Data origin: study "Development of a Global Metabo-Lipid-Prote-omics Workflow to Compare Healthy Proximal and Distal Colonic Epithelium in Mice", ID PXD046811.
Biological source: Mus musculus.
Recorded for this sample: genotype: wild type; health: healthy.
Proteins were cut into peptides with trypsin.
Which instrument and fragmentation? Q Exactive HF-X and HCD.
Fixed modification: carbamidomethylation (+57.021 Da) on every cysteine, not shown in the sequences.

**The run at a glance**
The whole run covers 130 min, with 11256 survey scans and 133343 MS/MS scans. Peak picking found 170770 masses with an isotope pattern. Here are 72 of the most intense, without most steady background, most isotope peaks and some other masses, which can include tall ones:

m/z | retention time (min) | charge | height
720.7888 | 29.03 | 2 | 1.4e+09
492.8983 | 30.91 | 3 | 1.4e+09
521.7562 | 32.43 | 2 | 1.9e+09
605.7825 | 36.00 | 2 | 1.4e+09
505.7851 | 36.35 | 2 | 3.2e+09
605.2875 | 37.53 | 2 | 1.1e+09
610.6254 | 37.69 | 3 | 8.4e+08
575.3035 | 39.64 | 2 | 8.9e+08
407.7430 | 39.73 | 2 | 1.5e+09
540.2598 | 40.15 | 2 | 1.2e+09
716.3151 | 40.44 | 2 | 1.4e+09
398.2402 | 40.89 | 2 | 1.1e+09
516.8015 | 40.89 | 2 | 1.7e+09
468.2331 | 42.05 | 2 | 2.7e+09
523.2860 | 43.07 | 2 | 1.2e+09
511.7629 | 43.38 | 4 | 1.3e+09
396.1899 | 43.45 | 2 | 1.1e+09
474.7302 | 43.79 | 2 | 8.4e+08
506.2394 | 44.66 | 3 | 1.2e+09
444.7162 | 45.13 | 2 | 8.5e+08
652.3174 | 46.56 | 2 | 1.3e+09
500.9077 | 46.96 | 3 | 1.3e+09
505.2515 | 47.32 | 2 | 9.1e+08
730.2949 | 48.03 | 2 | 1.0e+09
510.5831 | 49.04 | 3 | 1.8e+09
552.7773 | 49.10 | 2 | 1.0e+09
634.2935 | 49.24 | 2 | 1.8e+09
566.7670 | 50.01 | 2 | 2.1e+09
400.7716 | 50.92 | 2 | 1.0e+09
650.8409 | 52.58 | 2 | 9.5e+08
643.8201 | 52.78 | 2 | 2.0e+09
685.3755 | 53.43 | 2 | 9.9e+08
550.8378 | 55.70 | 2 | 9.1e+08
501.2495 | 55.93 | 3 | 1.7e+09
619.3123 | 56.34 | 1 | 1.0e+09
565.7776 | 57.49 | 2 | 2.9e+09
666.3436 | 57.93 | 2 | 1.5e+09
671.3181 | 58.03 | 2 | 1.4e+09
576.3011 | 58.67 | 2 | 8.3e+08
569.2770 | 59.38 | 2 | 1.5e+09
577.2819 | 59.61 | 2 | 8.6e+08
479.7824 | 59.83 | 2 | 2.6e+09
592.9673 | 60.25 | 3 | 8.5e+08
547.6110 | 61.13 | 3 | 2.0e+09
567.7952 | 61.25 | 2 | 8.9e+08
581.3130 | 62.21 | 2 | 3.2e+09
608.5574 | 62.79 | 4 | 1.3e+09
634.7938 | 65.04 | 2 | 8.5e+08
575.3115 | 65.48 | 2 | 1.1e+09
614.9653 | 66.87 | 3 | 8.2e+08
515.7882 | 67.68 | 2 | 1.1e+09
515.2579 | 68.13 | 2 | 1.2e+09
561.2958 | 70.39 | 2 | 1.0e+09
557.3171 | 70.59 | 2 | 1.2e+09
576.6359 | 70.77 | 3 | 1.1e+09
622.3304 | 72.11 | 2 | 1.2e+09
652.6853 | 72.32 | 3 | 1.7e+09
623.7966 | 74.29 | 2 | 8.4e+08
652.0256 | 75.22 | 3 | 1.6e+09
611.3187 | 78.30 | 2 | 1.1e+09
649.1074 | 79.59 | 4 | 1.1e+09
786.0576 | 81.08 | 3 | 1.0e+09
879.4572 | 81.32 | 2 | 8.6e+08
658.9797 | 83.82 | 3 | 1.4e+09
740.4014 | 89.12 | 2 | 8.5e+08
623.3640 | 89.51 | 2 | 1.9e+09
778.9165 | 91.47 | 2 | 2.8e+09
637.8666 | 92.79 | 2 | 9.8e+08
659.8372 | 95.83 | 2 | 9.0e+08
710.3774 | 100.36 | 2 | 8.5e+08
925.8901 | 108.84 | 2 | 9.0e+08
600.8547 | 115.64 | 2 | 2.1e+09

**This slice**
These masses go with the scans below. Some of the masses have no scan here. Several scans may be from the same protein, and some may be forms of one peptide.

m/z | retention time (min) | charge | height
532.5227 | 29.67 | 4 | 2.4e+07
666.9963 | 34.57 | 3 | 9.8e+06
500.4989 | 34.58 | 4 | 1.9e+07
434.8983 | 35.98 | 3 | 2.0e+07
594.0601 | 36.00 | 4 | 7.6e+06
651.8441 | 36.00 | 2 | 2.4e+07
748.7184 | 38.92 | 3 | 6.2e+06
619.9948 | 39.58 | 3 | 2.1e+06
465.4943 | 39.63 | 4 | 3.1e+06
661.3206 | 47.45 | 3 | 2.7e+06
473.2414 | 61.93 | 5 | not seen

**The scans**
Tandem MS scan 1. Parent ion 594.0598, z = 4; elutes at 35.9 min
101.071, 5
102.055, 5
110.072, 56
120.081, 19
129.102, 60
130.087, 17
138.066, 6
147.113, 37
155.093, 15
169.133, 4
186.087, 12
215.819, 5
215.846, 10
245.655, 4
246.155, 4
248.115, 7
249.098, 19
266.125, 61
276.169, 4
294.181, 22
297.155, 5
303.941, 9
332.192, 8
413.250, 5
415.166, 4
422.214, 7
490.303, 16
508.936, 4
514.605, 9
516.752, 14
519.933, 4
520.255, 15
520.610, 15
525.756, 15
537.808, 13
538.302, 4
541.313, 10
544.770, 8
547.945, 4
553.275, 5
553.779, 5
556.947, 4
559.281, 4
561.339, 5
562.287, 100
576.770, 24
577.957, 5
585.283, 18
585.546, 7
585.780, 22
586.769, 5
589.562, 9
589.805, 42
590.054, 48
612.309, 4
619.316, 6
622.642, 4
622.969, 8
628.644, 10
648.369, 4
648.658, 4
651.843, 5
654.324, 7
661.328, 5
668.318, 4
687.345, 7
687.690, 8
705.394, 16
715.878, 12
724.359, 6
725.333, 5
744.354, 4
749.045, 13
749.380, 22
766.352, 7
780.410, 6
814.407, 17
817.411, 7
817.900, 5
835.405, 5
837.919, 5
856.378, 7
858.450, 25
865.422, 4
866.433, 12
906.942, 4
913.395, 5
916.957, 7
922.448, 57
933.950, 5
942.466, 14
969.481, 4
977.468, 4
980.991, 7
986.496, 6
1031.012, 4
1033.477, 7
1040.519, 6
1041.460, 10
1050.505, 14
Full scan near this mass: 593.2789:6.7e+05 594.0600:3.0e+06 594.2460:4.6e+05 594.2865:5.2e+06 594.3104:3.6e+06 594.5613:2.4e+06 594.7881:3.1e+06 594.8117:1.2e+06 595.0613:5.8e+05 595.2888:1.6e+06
Rank 1: KGQVGATGN(deam)EKRPESQGSAPVFK
P(correct): 0.98
Matched peaks:
| m/z | ion |
|---|---|
| 147.113 | y1 |
| 294.181 | y2 |
| 490.303 | y4 |
| 245.655 | y4(2+) |
| 561.339 | y5 |
| 648.369 | y6 |
| 705.394 | y7 |
| 651.843 | y12(2+) |
| 715.878 | y13(2+) |
| 780.410 | y14(2+) |
| 520.610 | y14(3+) |
| 837.919 | y15(2+) |
| 866.433 | y16(2+) |
| 577.957 | y16(3+) |
| 916.957 | y17(2+) |
| 980.991 | y19(2+) |
| 654.324 | y19(3+) |
| 687.345 | y20(3+) |
| 749.045 | y22(3+) |
| 413.250 | b4 |
| 541.313 | b6 |
| 814.407 | b9 |
| 556.947 | b16(3+) |
| 906.942 | b18(2+) |
| 942.466 | b19(2+) |
| 628.644 | b19(3+) |
| 1040.519 | b21(2+) |
| 129.102 | y1-18 |
| 130.087 | y1-17 |
| 276.169 | y2-18 |
| 516.752 | y10-17(2+) |
| 297.155 | b3-17 |
| 933.950 | b19-17(2+) |
| 589.562 | precursor-18(4+) |
| 589.805 | precursor-17(4+) |
| 101.071 | imm(Q) |
| 102.055 | imm(E) |
| 120.081 | imm(F) |
| 590.054 | precursor-17(4+) isotope |
| 749.380 | y22(3+) isotope |

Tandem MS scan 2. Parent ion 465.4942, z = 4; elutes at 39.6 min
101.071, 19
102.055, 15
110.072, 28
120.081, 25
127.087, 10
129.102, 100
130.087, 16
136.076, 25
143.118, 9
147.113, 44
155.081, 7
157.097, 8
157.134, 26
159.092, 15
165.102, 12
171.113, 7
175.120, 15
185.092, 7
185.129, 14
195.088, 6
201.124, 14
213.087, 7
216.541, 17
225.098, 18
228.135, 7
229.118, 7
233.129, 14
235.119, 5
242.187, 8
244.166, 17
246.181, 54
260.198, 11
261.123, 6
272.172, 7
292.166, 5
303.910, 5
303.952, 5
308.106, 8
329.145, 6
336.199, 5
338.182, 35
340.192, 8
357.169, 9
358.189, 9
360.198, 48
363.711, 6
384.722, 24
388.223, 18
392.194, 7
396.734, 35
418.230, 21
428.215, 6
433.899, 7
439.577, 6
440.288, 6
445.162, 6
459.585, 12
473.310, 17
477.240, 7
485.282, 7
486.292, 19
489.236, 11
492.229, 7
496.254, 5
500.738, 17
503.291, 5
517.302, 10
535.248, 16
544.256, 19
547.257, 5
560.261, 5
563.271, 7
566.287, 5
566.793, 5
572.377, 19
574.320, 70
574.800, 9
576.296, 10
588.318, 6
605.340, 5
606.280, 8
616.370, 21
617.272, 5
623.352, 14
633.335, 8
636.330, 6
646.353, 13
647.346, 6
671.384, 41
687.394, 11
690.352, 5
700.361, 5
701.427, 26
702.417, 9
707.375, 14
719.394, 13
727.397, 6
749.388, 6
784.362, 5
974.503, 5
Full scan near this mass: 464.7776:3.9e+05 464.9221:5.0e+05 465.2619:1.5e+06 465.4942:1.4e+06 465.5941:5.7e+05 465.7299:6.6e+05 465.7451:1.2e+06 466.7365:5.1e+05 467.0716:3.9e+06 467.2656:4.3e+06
Rank 1: KKSPSEN(deam)GGNSAEVLNVK
P(correct): 0.75
Other contenders: KKSPSENGGN(deam)SAEVLNVK (0.15)
The doubt is over which residue is modified.
Matched peaks (top candidate):
| m/z | ion |
|---|---|
| 147.113 | y1 |
| 246.181 | y2 |
| 473.310 | y4 |
| 572.377 | y5 |
| 701.427 | y6 |
| 129.102 | b2(2+) |
| 500.738 | b10(2+) |
| 544.256 | b11(2+) |
| 130.087 | y1-17 |
| 492.229 | b10-17(2+) |
| 535.248 | b11-18(2+) |
| 102.055 | imm(E) |

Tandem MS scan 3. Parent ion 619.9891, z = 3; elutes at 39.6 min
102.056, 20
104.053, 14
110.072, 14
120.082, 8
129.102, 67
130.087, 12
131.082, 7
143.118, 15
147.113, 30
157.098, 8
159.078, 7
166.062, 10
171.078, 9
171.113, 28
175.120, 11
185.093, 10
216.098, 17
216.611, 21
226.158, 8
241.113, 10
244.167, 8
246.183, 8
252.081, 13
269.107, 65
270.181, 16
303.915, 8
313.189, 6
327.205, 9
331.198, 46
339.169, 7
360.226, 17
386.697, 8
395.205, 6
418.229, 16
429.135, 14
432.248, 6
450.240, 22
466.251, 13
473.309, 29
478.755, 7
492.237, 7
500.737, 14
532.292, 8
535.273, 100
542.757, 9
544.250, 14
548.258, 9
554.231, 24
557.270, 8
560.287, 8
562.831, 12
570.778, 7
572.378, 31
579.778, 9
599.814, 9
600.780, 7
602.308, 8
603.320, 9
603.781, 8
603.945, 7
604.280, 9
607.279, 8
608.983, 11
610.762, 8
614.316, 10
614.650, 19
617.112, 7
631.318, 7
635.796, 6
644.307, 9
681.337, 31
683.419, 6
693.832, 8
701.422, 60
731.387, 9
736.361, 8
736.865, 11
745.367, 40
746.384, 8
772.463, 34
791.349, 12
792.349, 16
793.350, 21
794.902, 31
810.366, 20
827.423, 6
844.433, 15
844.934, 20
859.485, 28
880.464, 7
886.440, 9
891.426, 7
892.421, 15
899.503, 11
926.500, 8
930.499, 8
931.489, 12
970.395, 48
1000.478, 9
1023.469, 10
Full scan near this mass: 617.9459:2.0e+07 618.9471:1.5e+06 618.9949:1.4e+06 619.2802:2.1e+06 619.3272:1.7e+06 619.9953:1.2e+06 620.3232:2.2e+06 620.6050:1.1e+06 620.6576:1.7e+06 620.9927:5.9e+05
Rank 1: KKSPSENGGNSAEVLNVK
P(correct): 0.90
Matched peaks:
| m/z | ion |
|---|---|
| 147.113 | y1 |
| 246.183 | y2 |
| 360.226 | y3 |
| 473.309 | y4 |
| 572.378 | y5 |
| 701.422 | y6 |
| 772.463 | y7 |
| 859.485 | y8 |
| 129.102 | b2(2+) |
| 130.087 | y1-17 |
| 478.755 | y9-17(2+) |
| 327.205 | b3-17 |
| 614.316 | precursor-17(3+) |
| 313.189 | int(KSP) |
| 102.056 | imm(E) |
| 614.650 | precursor-17(3+) isotope |

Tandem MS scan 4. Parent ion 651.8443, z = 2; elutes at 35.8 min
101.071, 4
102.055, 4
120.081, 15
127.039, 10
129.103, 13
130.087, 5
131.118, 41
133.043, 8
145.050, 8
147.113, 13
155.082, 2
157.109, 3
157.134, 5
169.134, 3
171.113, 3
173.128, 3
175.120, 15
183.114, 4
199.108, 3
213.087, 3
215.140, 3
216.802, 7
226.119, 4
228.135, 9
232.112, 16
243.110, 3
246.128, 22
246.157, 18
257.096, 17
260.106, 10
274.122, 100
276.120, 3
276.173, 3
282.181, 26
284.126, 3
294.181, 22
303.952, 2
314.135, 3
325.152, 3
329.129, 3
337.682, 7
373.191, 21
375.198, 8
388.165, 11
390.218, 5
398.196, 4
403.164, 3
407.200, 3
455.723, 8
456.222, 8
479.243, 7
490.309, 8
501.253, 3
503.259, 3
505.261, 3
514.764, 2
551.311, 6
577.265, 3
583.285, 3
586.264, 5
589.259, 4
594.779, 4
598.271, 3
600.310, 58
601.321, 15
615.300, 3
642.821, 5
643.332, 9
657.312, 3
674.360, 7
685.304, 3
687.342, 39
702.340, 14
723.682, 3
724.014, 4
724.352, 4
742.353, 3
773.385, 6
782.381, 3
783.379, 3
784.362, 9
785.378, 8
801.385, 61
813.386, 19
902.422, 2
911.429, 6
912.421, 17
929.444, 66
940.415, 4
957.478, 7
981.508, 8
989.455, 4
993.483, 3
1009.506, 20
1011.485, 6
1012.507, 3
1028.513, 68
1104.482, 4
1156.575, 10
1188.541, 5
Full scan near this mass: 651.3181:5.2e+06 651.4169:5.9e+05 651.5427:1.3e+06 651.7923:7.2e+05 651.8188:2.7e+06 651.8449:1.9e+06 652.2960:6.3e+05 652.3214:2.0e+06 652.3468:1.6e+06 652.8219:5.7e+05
Relative to scan 1, the neutral mass is about 1070.54 Da lighter. Shared peaks include scan 1's y1 and y2. Shifted by that mass, divided by the ion's charge: that scan's b19(2+) to 407.200 (b8(2+) here), b21(2+) to 505.261 (b10(2+) here).
Rank 1: RPESQGSAPVFK
P(correct): 0.90
Matched peaks:
| m/z | ion |
|---|---|
| 147.113 | y1 |
| 294.181 | y2 |
| 742.353 | b7 |
| 813.386 | b8 |
| 407.200 | b8(2+) |
| 455.723 | b9(2+) |
| 1009.506 | b10 |
| 505.261 | b10(2+) |
| 1156.575 | b11 |
| 129.103 | y1-18 |
| 130.087 | y1-17 |
| 276.173 | y2-18 |
| 398.196 | b8-18(2+) |
| 981.508 | a10 |
| 643.332 | precursor-17(2+) |
| 101.071 | imm(Q) |
| 102.055 | imm(E) |
| 120.081 | imm(F) |
| 456.222 | b9(2+) isotope |
Another precursor seems to contribute: LCVQNSPQEAR, charge 2, m/z 651.32; its peaks: y1 175.120, y2 246.157, b2 274.122, b3 373.191, y3 375.198, b4 501.253, y4 503.259, y5 600.310, y6 687.342, y7 801.385, y8 929.444, y9 1028.513, y10 1188.541

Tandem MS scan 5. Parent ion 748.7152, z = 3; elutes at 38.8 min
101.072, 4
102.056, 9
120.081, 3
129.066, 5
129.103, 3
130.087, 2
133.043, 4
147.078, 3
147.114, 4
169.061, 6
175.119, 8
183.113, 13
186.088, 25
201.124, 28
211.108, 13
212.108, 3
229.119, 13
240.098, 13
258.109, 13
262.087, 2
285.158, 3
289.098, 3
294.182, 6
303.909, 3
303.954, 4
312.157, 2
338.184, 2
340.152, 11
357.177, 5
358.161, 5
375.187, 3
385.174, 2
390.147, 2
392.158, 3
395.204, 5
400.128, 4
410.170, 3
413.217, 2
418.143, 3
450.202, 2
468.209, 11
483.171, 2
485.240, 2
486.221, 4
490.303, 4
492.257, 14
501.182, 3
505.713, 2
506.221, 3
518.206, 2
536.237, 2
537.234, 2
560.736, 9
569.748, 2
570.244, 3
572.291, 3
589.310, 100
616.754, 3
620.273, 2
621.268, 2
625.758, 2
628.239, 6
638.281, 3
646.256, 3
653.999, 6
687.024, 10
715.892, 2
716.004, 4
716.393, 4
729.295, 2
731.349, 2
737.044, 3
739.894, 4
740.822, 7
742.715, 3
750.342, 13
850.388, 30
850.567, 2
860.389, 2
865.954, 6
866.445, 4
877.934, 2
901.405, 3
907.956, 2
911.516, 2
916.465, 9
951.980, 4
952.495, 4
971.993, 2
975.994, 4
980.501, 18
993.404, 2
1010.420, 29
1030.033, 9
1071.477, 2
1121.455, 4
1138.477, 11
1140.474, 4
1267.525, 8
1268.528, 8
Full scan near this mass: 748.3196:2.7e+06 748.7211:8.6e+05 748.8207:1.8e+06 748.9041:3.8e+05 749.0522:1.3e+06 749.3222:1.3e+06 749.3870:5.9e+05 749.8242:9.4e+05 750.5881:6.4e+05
Relative to scan 4, the neutral mass is about 941.45 Da heavier. The peaks in common include scan 4's y1 and y2. Moved by the same mass, divided by the ion's charge: that scan's b8(2+) to 877.934 (b18(2+) here), b10(2+) to 975.994 (b20(2+) here).
Rank 1: GQVGATGNEKRPESQGSAPVFK
P(correct): 0.90
Matched peaks:
| m/z | ion |
|---|---|
| 147.114 | y1 |
| 294.182 | y2 |
| 490.303 | y4 |
| 715.892 | y13(2+) |
| 865.954 | y16(2+) |
| 916.465 | y17(2+) |
| 951.980 | y18(2+) |
| 980.501 | y19(2+) |
| 653.999 | y19(3+) |
| 1030.033 | y20(2+) |
| 687.024 | y20(3+) |
| 186.088 | b2 |
| 285.158 | b3 |
| 413.217 | b5 |
| 877.934 | b18(2+) |
| 975.994 | b20(2+) |
| 129.103 | y1-18 |
| 130.087 | y1-17 |
| 907.956 | y17-17(2+) |
| 971.993 | y19-17(2+) |
| 169.061 | b2-17 |
| 395.204 | b5-18 |
| 589.310 | b12-18(2+) |
| 742.715 | precursor-18(3+) |
| 101.072 | imm(Q) |
| 102.056 | imm(E) |
| 120.081 | imm(F) |
Another precursor seems to contribute: EVEQCTCPPGYR, charge 2, m/z 748.32; its peaks: y1 175.119, b2 229.119, y2 338.184, b3 358.161, b4 486.221, y4 492.257, b5 646.256, y7 850.388, y8 1010.420, y9 1138.477, y10 1267.525

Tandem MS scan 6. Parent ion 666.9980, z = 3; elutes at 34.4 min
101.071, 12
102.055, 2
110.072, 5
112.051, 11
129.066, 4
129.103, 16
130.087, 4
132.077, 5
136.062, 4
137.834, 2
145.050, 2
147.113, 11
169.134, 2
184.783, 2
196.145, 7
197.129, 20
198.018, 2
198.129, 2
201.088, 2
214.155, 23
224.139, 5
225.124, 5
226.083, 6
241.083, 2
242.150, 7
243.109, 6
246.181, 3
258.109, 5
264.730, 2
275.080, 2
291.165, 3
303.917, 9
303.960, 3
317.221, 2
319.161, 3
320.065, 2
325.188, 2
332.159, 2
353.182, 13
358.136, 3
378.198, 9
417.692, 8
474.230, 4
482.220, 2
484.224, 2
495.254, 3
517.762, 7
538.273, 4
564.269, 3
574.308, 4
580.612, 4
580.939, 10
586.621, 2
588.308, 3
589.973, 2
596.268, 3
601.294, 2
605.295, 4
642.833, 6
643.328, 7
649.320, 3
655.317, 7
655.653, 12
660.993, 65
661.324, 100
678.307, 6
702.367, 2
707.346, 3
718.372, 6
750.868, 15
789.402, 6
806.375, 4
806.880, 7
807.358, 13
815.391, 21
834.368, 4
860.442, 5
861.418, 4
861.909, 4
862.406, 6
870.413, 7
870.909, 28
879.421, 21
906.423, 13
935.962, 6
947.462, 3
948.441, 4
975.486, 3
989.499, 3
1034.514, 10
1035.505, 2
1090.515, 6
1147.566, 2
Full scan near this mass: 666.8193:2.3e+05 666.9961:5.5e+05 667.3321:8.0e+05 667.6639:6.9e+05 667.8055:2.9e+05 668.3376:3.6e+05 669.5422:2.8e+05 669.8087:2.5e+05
Rank 1: QIQESEHIKVENGESGSK
P(correct): 0.99
Matched peaks:
| m/z | ion |
|---|---|
| 147.113 | y1 |
| 291.165 | y3 |
| 378.198 | y4 |
| 564.269 | y6 |
| 678.307 | y7 |
| 807.358 | y8 |
| 906.423 | y9 |
| 1034.514 | y10 |
| 517.762 | y10(2+) |
| 574.308 | y11(2+) |
| 642.833 | y12(2+) |
| 707.346 | y13(2+) |
| 750.868 | y14(2+) |
| 815.391 | y15(2+) |
| 879.421 | y16(2+) |
| 586.621 | y16(3+) |
| 935.962 | y17(2+) |
| 242.150 | b2 |
| 718.372 | b12(2+) |
| 129.103 | y1-18 |
| 130.087 | y1-17 |
| 806.375 | y15-18(2+) |
| 806.880 | y15-17(2+) |
| 870.413 | y16-18(2+) |
| 870.909 | y16-17(2+) |
| 224.139 | b2-18 |
| 225.124 | b2-17 |
| 353.182 | b3-17 |
| 482.220 | b4-17 |
| 834.368 | b7-18 |
| 417.692 | b7-18(2+) |
| 947.462 | b8-18 |
| 948.441 | b8-17 |
| 474.230 | b8-18(2+) |
| 538.273 | b9-18(2+) |
| 588.308 | b10-17(2+) |
| 101.071 | a1 |
| 214.155 | a2 |
| 660.993 | precursor-18(3+) |
| 661.324 | precursor-17(3+) |
| 258.109 | int(QE) |
| 102.055 | imm(E) |
| 110.072 | imm(H) |

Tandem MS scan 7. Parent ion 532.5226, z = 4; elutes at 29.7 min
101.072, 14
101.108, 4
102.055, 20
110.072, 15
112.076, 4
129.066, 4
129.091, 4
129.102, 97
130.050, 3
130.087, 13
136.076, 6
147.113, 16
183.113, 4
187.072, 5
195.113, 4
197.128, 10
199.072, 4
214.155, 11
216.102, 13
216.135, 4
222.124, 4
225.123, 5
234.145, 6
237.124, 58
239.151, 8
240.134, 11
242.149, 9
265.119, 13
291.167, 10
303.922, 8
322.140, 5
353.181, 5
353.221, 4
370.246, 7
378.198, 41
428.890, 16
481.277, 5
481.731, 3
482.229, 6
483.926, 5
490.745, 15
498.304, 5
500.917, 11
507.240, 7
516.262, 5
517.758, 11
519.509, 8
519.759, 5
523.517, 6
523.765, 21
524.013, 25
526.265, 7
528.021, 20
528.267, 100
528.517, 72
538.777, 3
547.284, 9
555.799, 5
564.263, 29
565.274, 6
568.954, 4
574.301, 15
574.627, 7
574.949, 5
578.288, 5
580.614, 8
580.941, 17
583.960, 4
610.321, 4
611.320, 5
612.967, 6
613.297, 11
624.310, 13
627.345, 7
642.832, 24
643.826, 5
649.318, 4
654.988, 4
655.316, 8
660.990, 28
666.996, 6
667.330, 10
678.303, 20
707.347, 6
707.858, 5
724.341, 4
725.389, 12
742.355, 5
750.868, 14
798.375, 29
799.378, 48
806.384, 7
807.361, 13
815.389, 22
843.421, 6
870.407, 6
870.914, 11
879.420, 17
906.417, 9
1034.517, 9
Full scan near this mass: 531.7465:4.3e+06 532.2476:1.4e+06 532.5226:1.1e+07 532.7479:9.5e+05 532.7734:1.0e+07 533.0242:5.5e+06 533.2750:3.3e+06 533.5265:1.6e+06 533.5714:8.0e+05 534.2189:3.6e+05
Compared with scan 6, the neutral mass is about 128.09 Da heavier. Shared peaks include that scan's y10, y10(2+), y11(2+), y12(2+), y13(2+), y14(2+), y15(2+) and y16(2+). Moved by the same mass: scan 6's b2 to 370.246 (b3 here).
Rank 1: KQIQESEHIKVENGESGSK
P(correct): 0.99
Matched peaks:
| m/z | ion |
|---|---|
| 147.113 | y1 |
| 234.145 | y2 |
| 291.167 | y3 |
| 378.198 | y4 |
| 507.240 | y5 |
| 564.263 | y6 |
| 678.303 | y7 |
| 906.417 | y9 |
| 1034.517 | y10 |
| 517.758 | y10(2+) |
| 574.301 | y11(2+) |
| 642.832 | y12(2+) |
| 428.890 | y12(3+) |
| 707.347 | y13(2+) |
| 750.868 | y14(2+) |
| 500.917 | y14(3+) |
| 815.389 | y15(2+) |
| 879.420 | y16(2+) |
| 624.310 | y17(3+) |
| 666.996 | y18(3+) |
| 370.246 | b3 |
| 498.304 | b4 |
| 627.345 | b5 |
| 843.421 | b7 |
| 490.745 | b8(2+) |
| 547.284 | b9(2+) |
| 725.389 | b12(2+) |
| 483.926 | b12(3+) |
| 583.960 | b15(3+) |
| 612.967 | b16(3+) |
| 660.990 | b18(3+) |
| 129.102 | y1-18 |
| 130.087 | y1-17 |
| 216.135 | y2-18 |
| 742.355 | y14-17(2+) |
| 806.384 | y15-18(2+) |
| 870.407 | y16-18(2+) |
| 870.914 | y16-17(2+) |
| 239.151 | b2-18 |
| 240.134 | b2-17 |
| 353.221 | b3-17 |
| 481.277 | b4-17 |
| 610.321 | b5-17 |
| 482.229 | b8-17(2+) |
| 538.777 | b9-17(2+) |
| 101.108 | a1 |
| 528.021 | precursor-18(4+) |
| 528.267 | precursor-17(4+) |
| 187.072 | int(GE) |
| 214.155 | int(QI-28) |
| 242.149 | int(QI) |
| 101.072 | imm(Q) |
| 102.055 | imm(E) |
| 110.072 | imm(H) |
| 528.517 | precursor-17(4+) isotope |
| 667.330 | y18(3+) isotope |
Another precursor seems to contribute: TYGQSTYSR, charge 2, m/z 531.75; its peaks: b2 265.119, b3 322.140, y4 526.265, y5 613.297, y7 798.375

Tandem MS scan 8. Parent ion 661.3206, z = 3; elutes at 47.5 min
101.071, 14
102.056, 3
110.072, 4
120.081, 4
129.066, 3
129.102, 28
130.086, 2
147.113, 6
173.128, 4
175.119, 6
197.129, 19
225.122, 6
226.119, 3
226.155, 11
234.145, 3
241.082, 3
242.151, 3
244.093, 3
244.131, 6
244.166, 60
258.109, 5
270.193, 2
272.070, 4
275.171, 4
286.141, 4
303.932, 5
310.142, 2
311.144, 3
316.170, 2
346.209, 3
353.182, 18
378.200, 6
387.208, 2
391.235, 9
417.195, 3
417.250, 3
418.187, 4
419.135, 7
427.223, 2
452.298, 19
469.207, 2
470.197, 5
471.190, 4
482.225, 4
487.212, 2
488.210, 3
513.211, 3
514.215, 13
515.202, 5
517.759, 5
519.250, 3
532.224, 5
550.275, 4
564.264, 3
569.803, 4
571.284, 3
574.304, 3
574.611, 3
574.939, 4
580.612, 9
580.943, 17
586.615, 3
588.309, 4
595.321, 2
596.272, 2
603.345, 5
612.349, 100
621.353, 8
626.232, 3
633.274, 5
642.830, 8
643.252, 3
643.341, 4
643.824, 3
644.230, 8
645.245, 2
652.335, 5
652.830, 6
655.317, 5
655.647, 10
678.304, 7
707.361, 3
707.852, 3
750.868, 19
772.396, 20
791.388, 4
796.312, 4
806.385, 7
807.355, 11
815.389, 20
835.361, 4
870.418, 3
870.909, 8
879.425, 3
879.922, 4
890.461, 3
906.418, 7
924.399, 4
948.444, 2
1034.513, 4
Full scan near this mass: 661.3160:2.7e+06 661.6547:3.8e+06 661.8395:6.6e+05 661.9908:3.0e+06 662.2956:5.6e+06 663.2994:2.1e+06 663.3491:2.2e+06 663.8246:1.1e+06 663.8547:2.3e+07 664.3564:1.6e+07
Against scan 6, the neutral mass is about 17.03 Da lighter. The peaks in common include that scan's y10(2+), y11(2+), y12(2+), y13(2+), y14(2+), y15(2+), y16(2+) and y16(3+). Shifted by that mass: that scan's b2 to 225.122.
Rank 1: (pyro)-QIQESEHIKVENGESGSK
P(correct): 0.99
Matched peaks:
| m/z | ion |
|---|---|
| 147.113 | y1 |
| 234.145 | y2 |
| 378.200 | y4 |
| 564.264 | y6 |
| 678.304 | y7 |
| 807.355 | y8 |
| 906.418 | y9 |
| 1034.513 | y10 |
| 517.759 | y10(2+) |
| 574.304 | y11(2+) |
| 642.830 | y12(2+) |
| 707.361 | y13(2+) |
| 750.868 | y14(2+) |
| 815.389 | y15(2+) |
| 879.425 | y16(2+) |
| 586.615 | y16(3+) |
| 225.122 | b2 |
| 353.182 | b3 |
| 482.225 | b4 |
| 835.361 | b7 |
| 418.187 | b7(2+) |
| 948.444 | b8 |
| 588.309 | b10(2+) |
| 652.830 | b11(2+) |
| 129.102 | y1-18 |
| 130.086 | y1-17 |
| 806.385 | y15-18(2+) |
| 870.418 | y16-18(2+) |
| 870.909 | y16-17(2+) |
| 643.824 | b11-18(2+) |
| 197.129 | a2 |
| 655.317 | precursor-18(3+) |
| 655.647 | precursor-17(3+) |
| 101.071 | imm(Q) |
| 102.056 | imm(E) |
| 110.072 | imm(H) |
| 879.922 | y16(2+) isotope |

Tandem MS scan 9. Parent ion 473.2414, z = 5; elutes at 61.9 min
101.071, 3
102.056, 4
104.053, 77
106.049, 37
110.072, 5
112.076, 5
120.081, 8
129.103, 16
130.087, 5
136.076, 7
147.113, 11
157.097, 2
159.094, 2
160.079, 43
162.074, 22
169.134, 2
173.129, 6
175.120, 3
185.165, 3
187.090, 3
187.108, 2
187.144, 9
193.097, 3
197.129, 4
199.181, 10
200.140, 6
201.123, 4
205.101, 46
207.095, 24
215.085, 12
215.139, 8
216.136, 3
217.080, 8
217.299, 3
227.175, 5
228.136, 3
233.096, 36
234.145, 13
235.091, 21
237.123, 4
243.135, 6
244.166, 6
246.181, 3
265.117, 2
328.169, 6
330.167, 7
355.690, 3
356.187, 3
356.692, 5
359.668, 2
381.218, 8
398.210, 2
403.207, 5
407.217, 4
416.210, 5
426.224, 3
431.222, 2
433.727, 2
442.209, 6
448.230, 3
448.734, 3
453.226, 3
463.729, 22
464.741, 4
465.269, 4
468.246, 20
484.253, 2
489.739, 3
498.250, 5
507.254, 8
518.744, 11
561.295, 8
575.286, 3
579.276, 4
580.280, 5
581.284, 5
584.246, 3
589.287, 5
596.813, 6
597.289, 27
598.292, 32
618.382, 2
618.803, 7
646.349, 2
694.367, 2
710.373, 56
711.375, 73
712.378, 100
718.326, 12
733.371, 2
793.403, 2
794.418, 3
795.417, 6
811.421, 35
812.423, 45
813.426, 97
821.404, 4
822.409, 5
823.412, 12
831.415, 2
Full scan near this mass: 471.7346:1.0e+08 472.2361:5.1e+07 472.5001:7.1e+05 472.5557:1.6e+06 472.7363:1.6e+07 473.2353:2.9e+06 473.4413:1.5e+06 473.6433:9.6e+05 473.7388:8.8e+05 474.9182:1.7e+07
Rank 1: EKDNIRQEISIMNCLHHPK
P(correct): 0.90
Matched peaks:
| m/z | ion |
|---|---|
| 147.113 | y1 |
| 244.166 | y2 |
| 453.226 | y7(2+) |
| 518.744 | y8(2+) |
| 575.286 | y9(2+) |
| 618.803 | y10(2+) |
| 187.090 | b3(2+) |
| 507.254 | b8(2+) |
| 129.103 | y1-18 |
| 130.087 | y1-17 |
| 433.727 | b7-18(2+) |
| 498.250 | b8-18(2+) |
| 102.056 | a1 |
| 101.071 | imm(Q) |
| 104.053 | imm(M) |
| 110.072 | imm(H) |
Another precursor seems to contribute: MTLESFSK, charge 2, m/z 471.73; its peaks: b2 233.096, y2 234.145, y4 468.246, y5 597.289, y6 710.373, y7 811.421

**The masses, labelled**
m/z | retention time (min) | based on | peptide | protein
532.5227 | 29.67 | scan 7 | KQIQESEHIKVENGESGSK | Mylk
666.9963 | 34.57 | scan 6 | QIQESEHIKVENGESGSK | Mylk
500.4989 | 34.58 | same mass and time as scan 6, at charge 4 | QIQESEHIKVENGESGSK | Mylk
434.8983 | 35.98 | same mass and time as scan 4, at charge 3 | RPESQGSAPVFK | Mylk
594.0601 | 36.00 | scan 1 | KGQVGATGN(deam)EKRPESQGSAPVFK | Mylk
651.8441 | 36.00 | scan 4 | RPESQGSAPVFK | Mylk
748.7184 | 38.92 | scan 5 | GQVGATGNEKRPESQGSAPVFK | Mylk
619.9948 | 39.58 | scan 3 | KKSPSENGGNSAEVLNVK | Mylk
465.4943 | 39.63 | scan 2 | KKSPSEN(deam)GGNSAEVLNVK (site uncertain) | Mylk
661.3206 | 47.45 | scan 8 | (pyro)-QIQESEHIKVENGESGSK | Mylk
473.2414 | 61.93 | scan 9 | EKDNIRQEISIMNCLHHPK | Mylk

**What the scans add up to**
- Scans 1, 2, 3, 4, 5, 6, 7, 8 and 9: 7 peptides of Myosin light chain kinase, smooth muscle (Mylk, Q6PDN3). These scans cover residues 976-993, 1101-1123, 1298-1316 and 1524-1542 of its 1941 residues.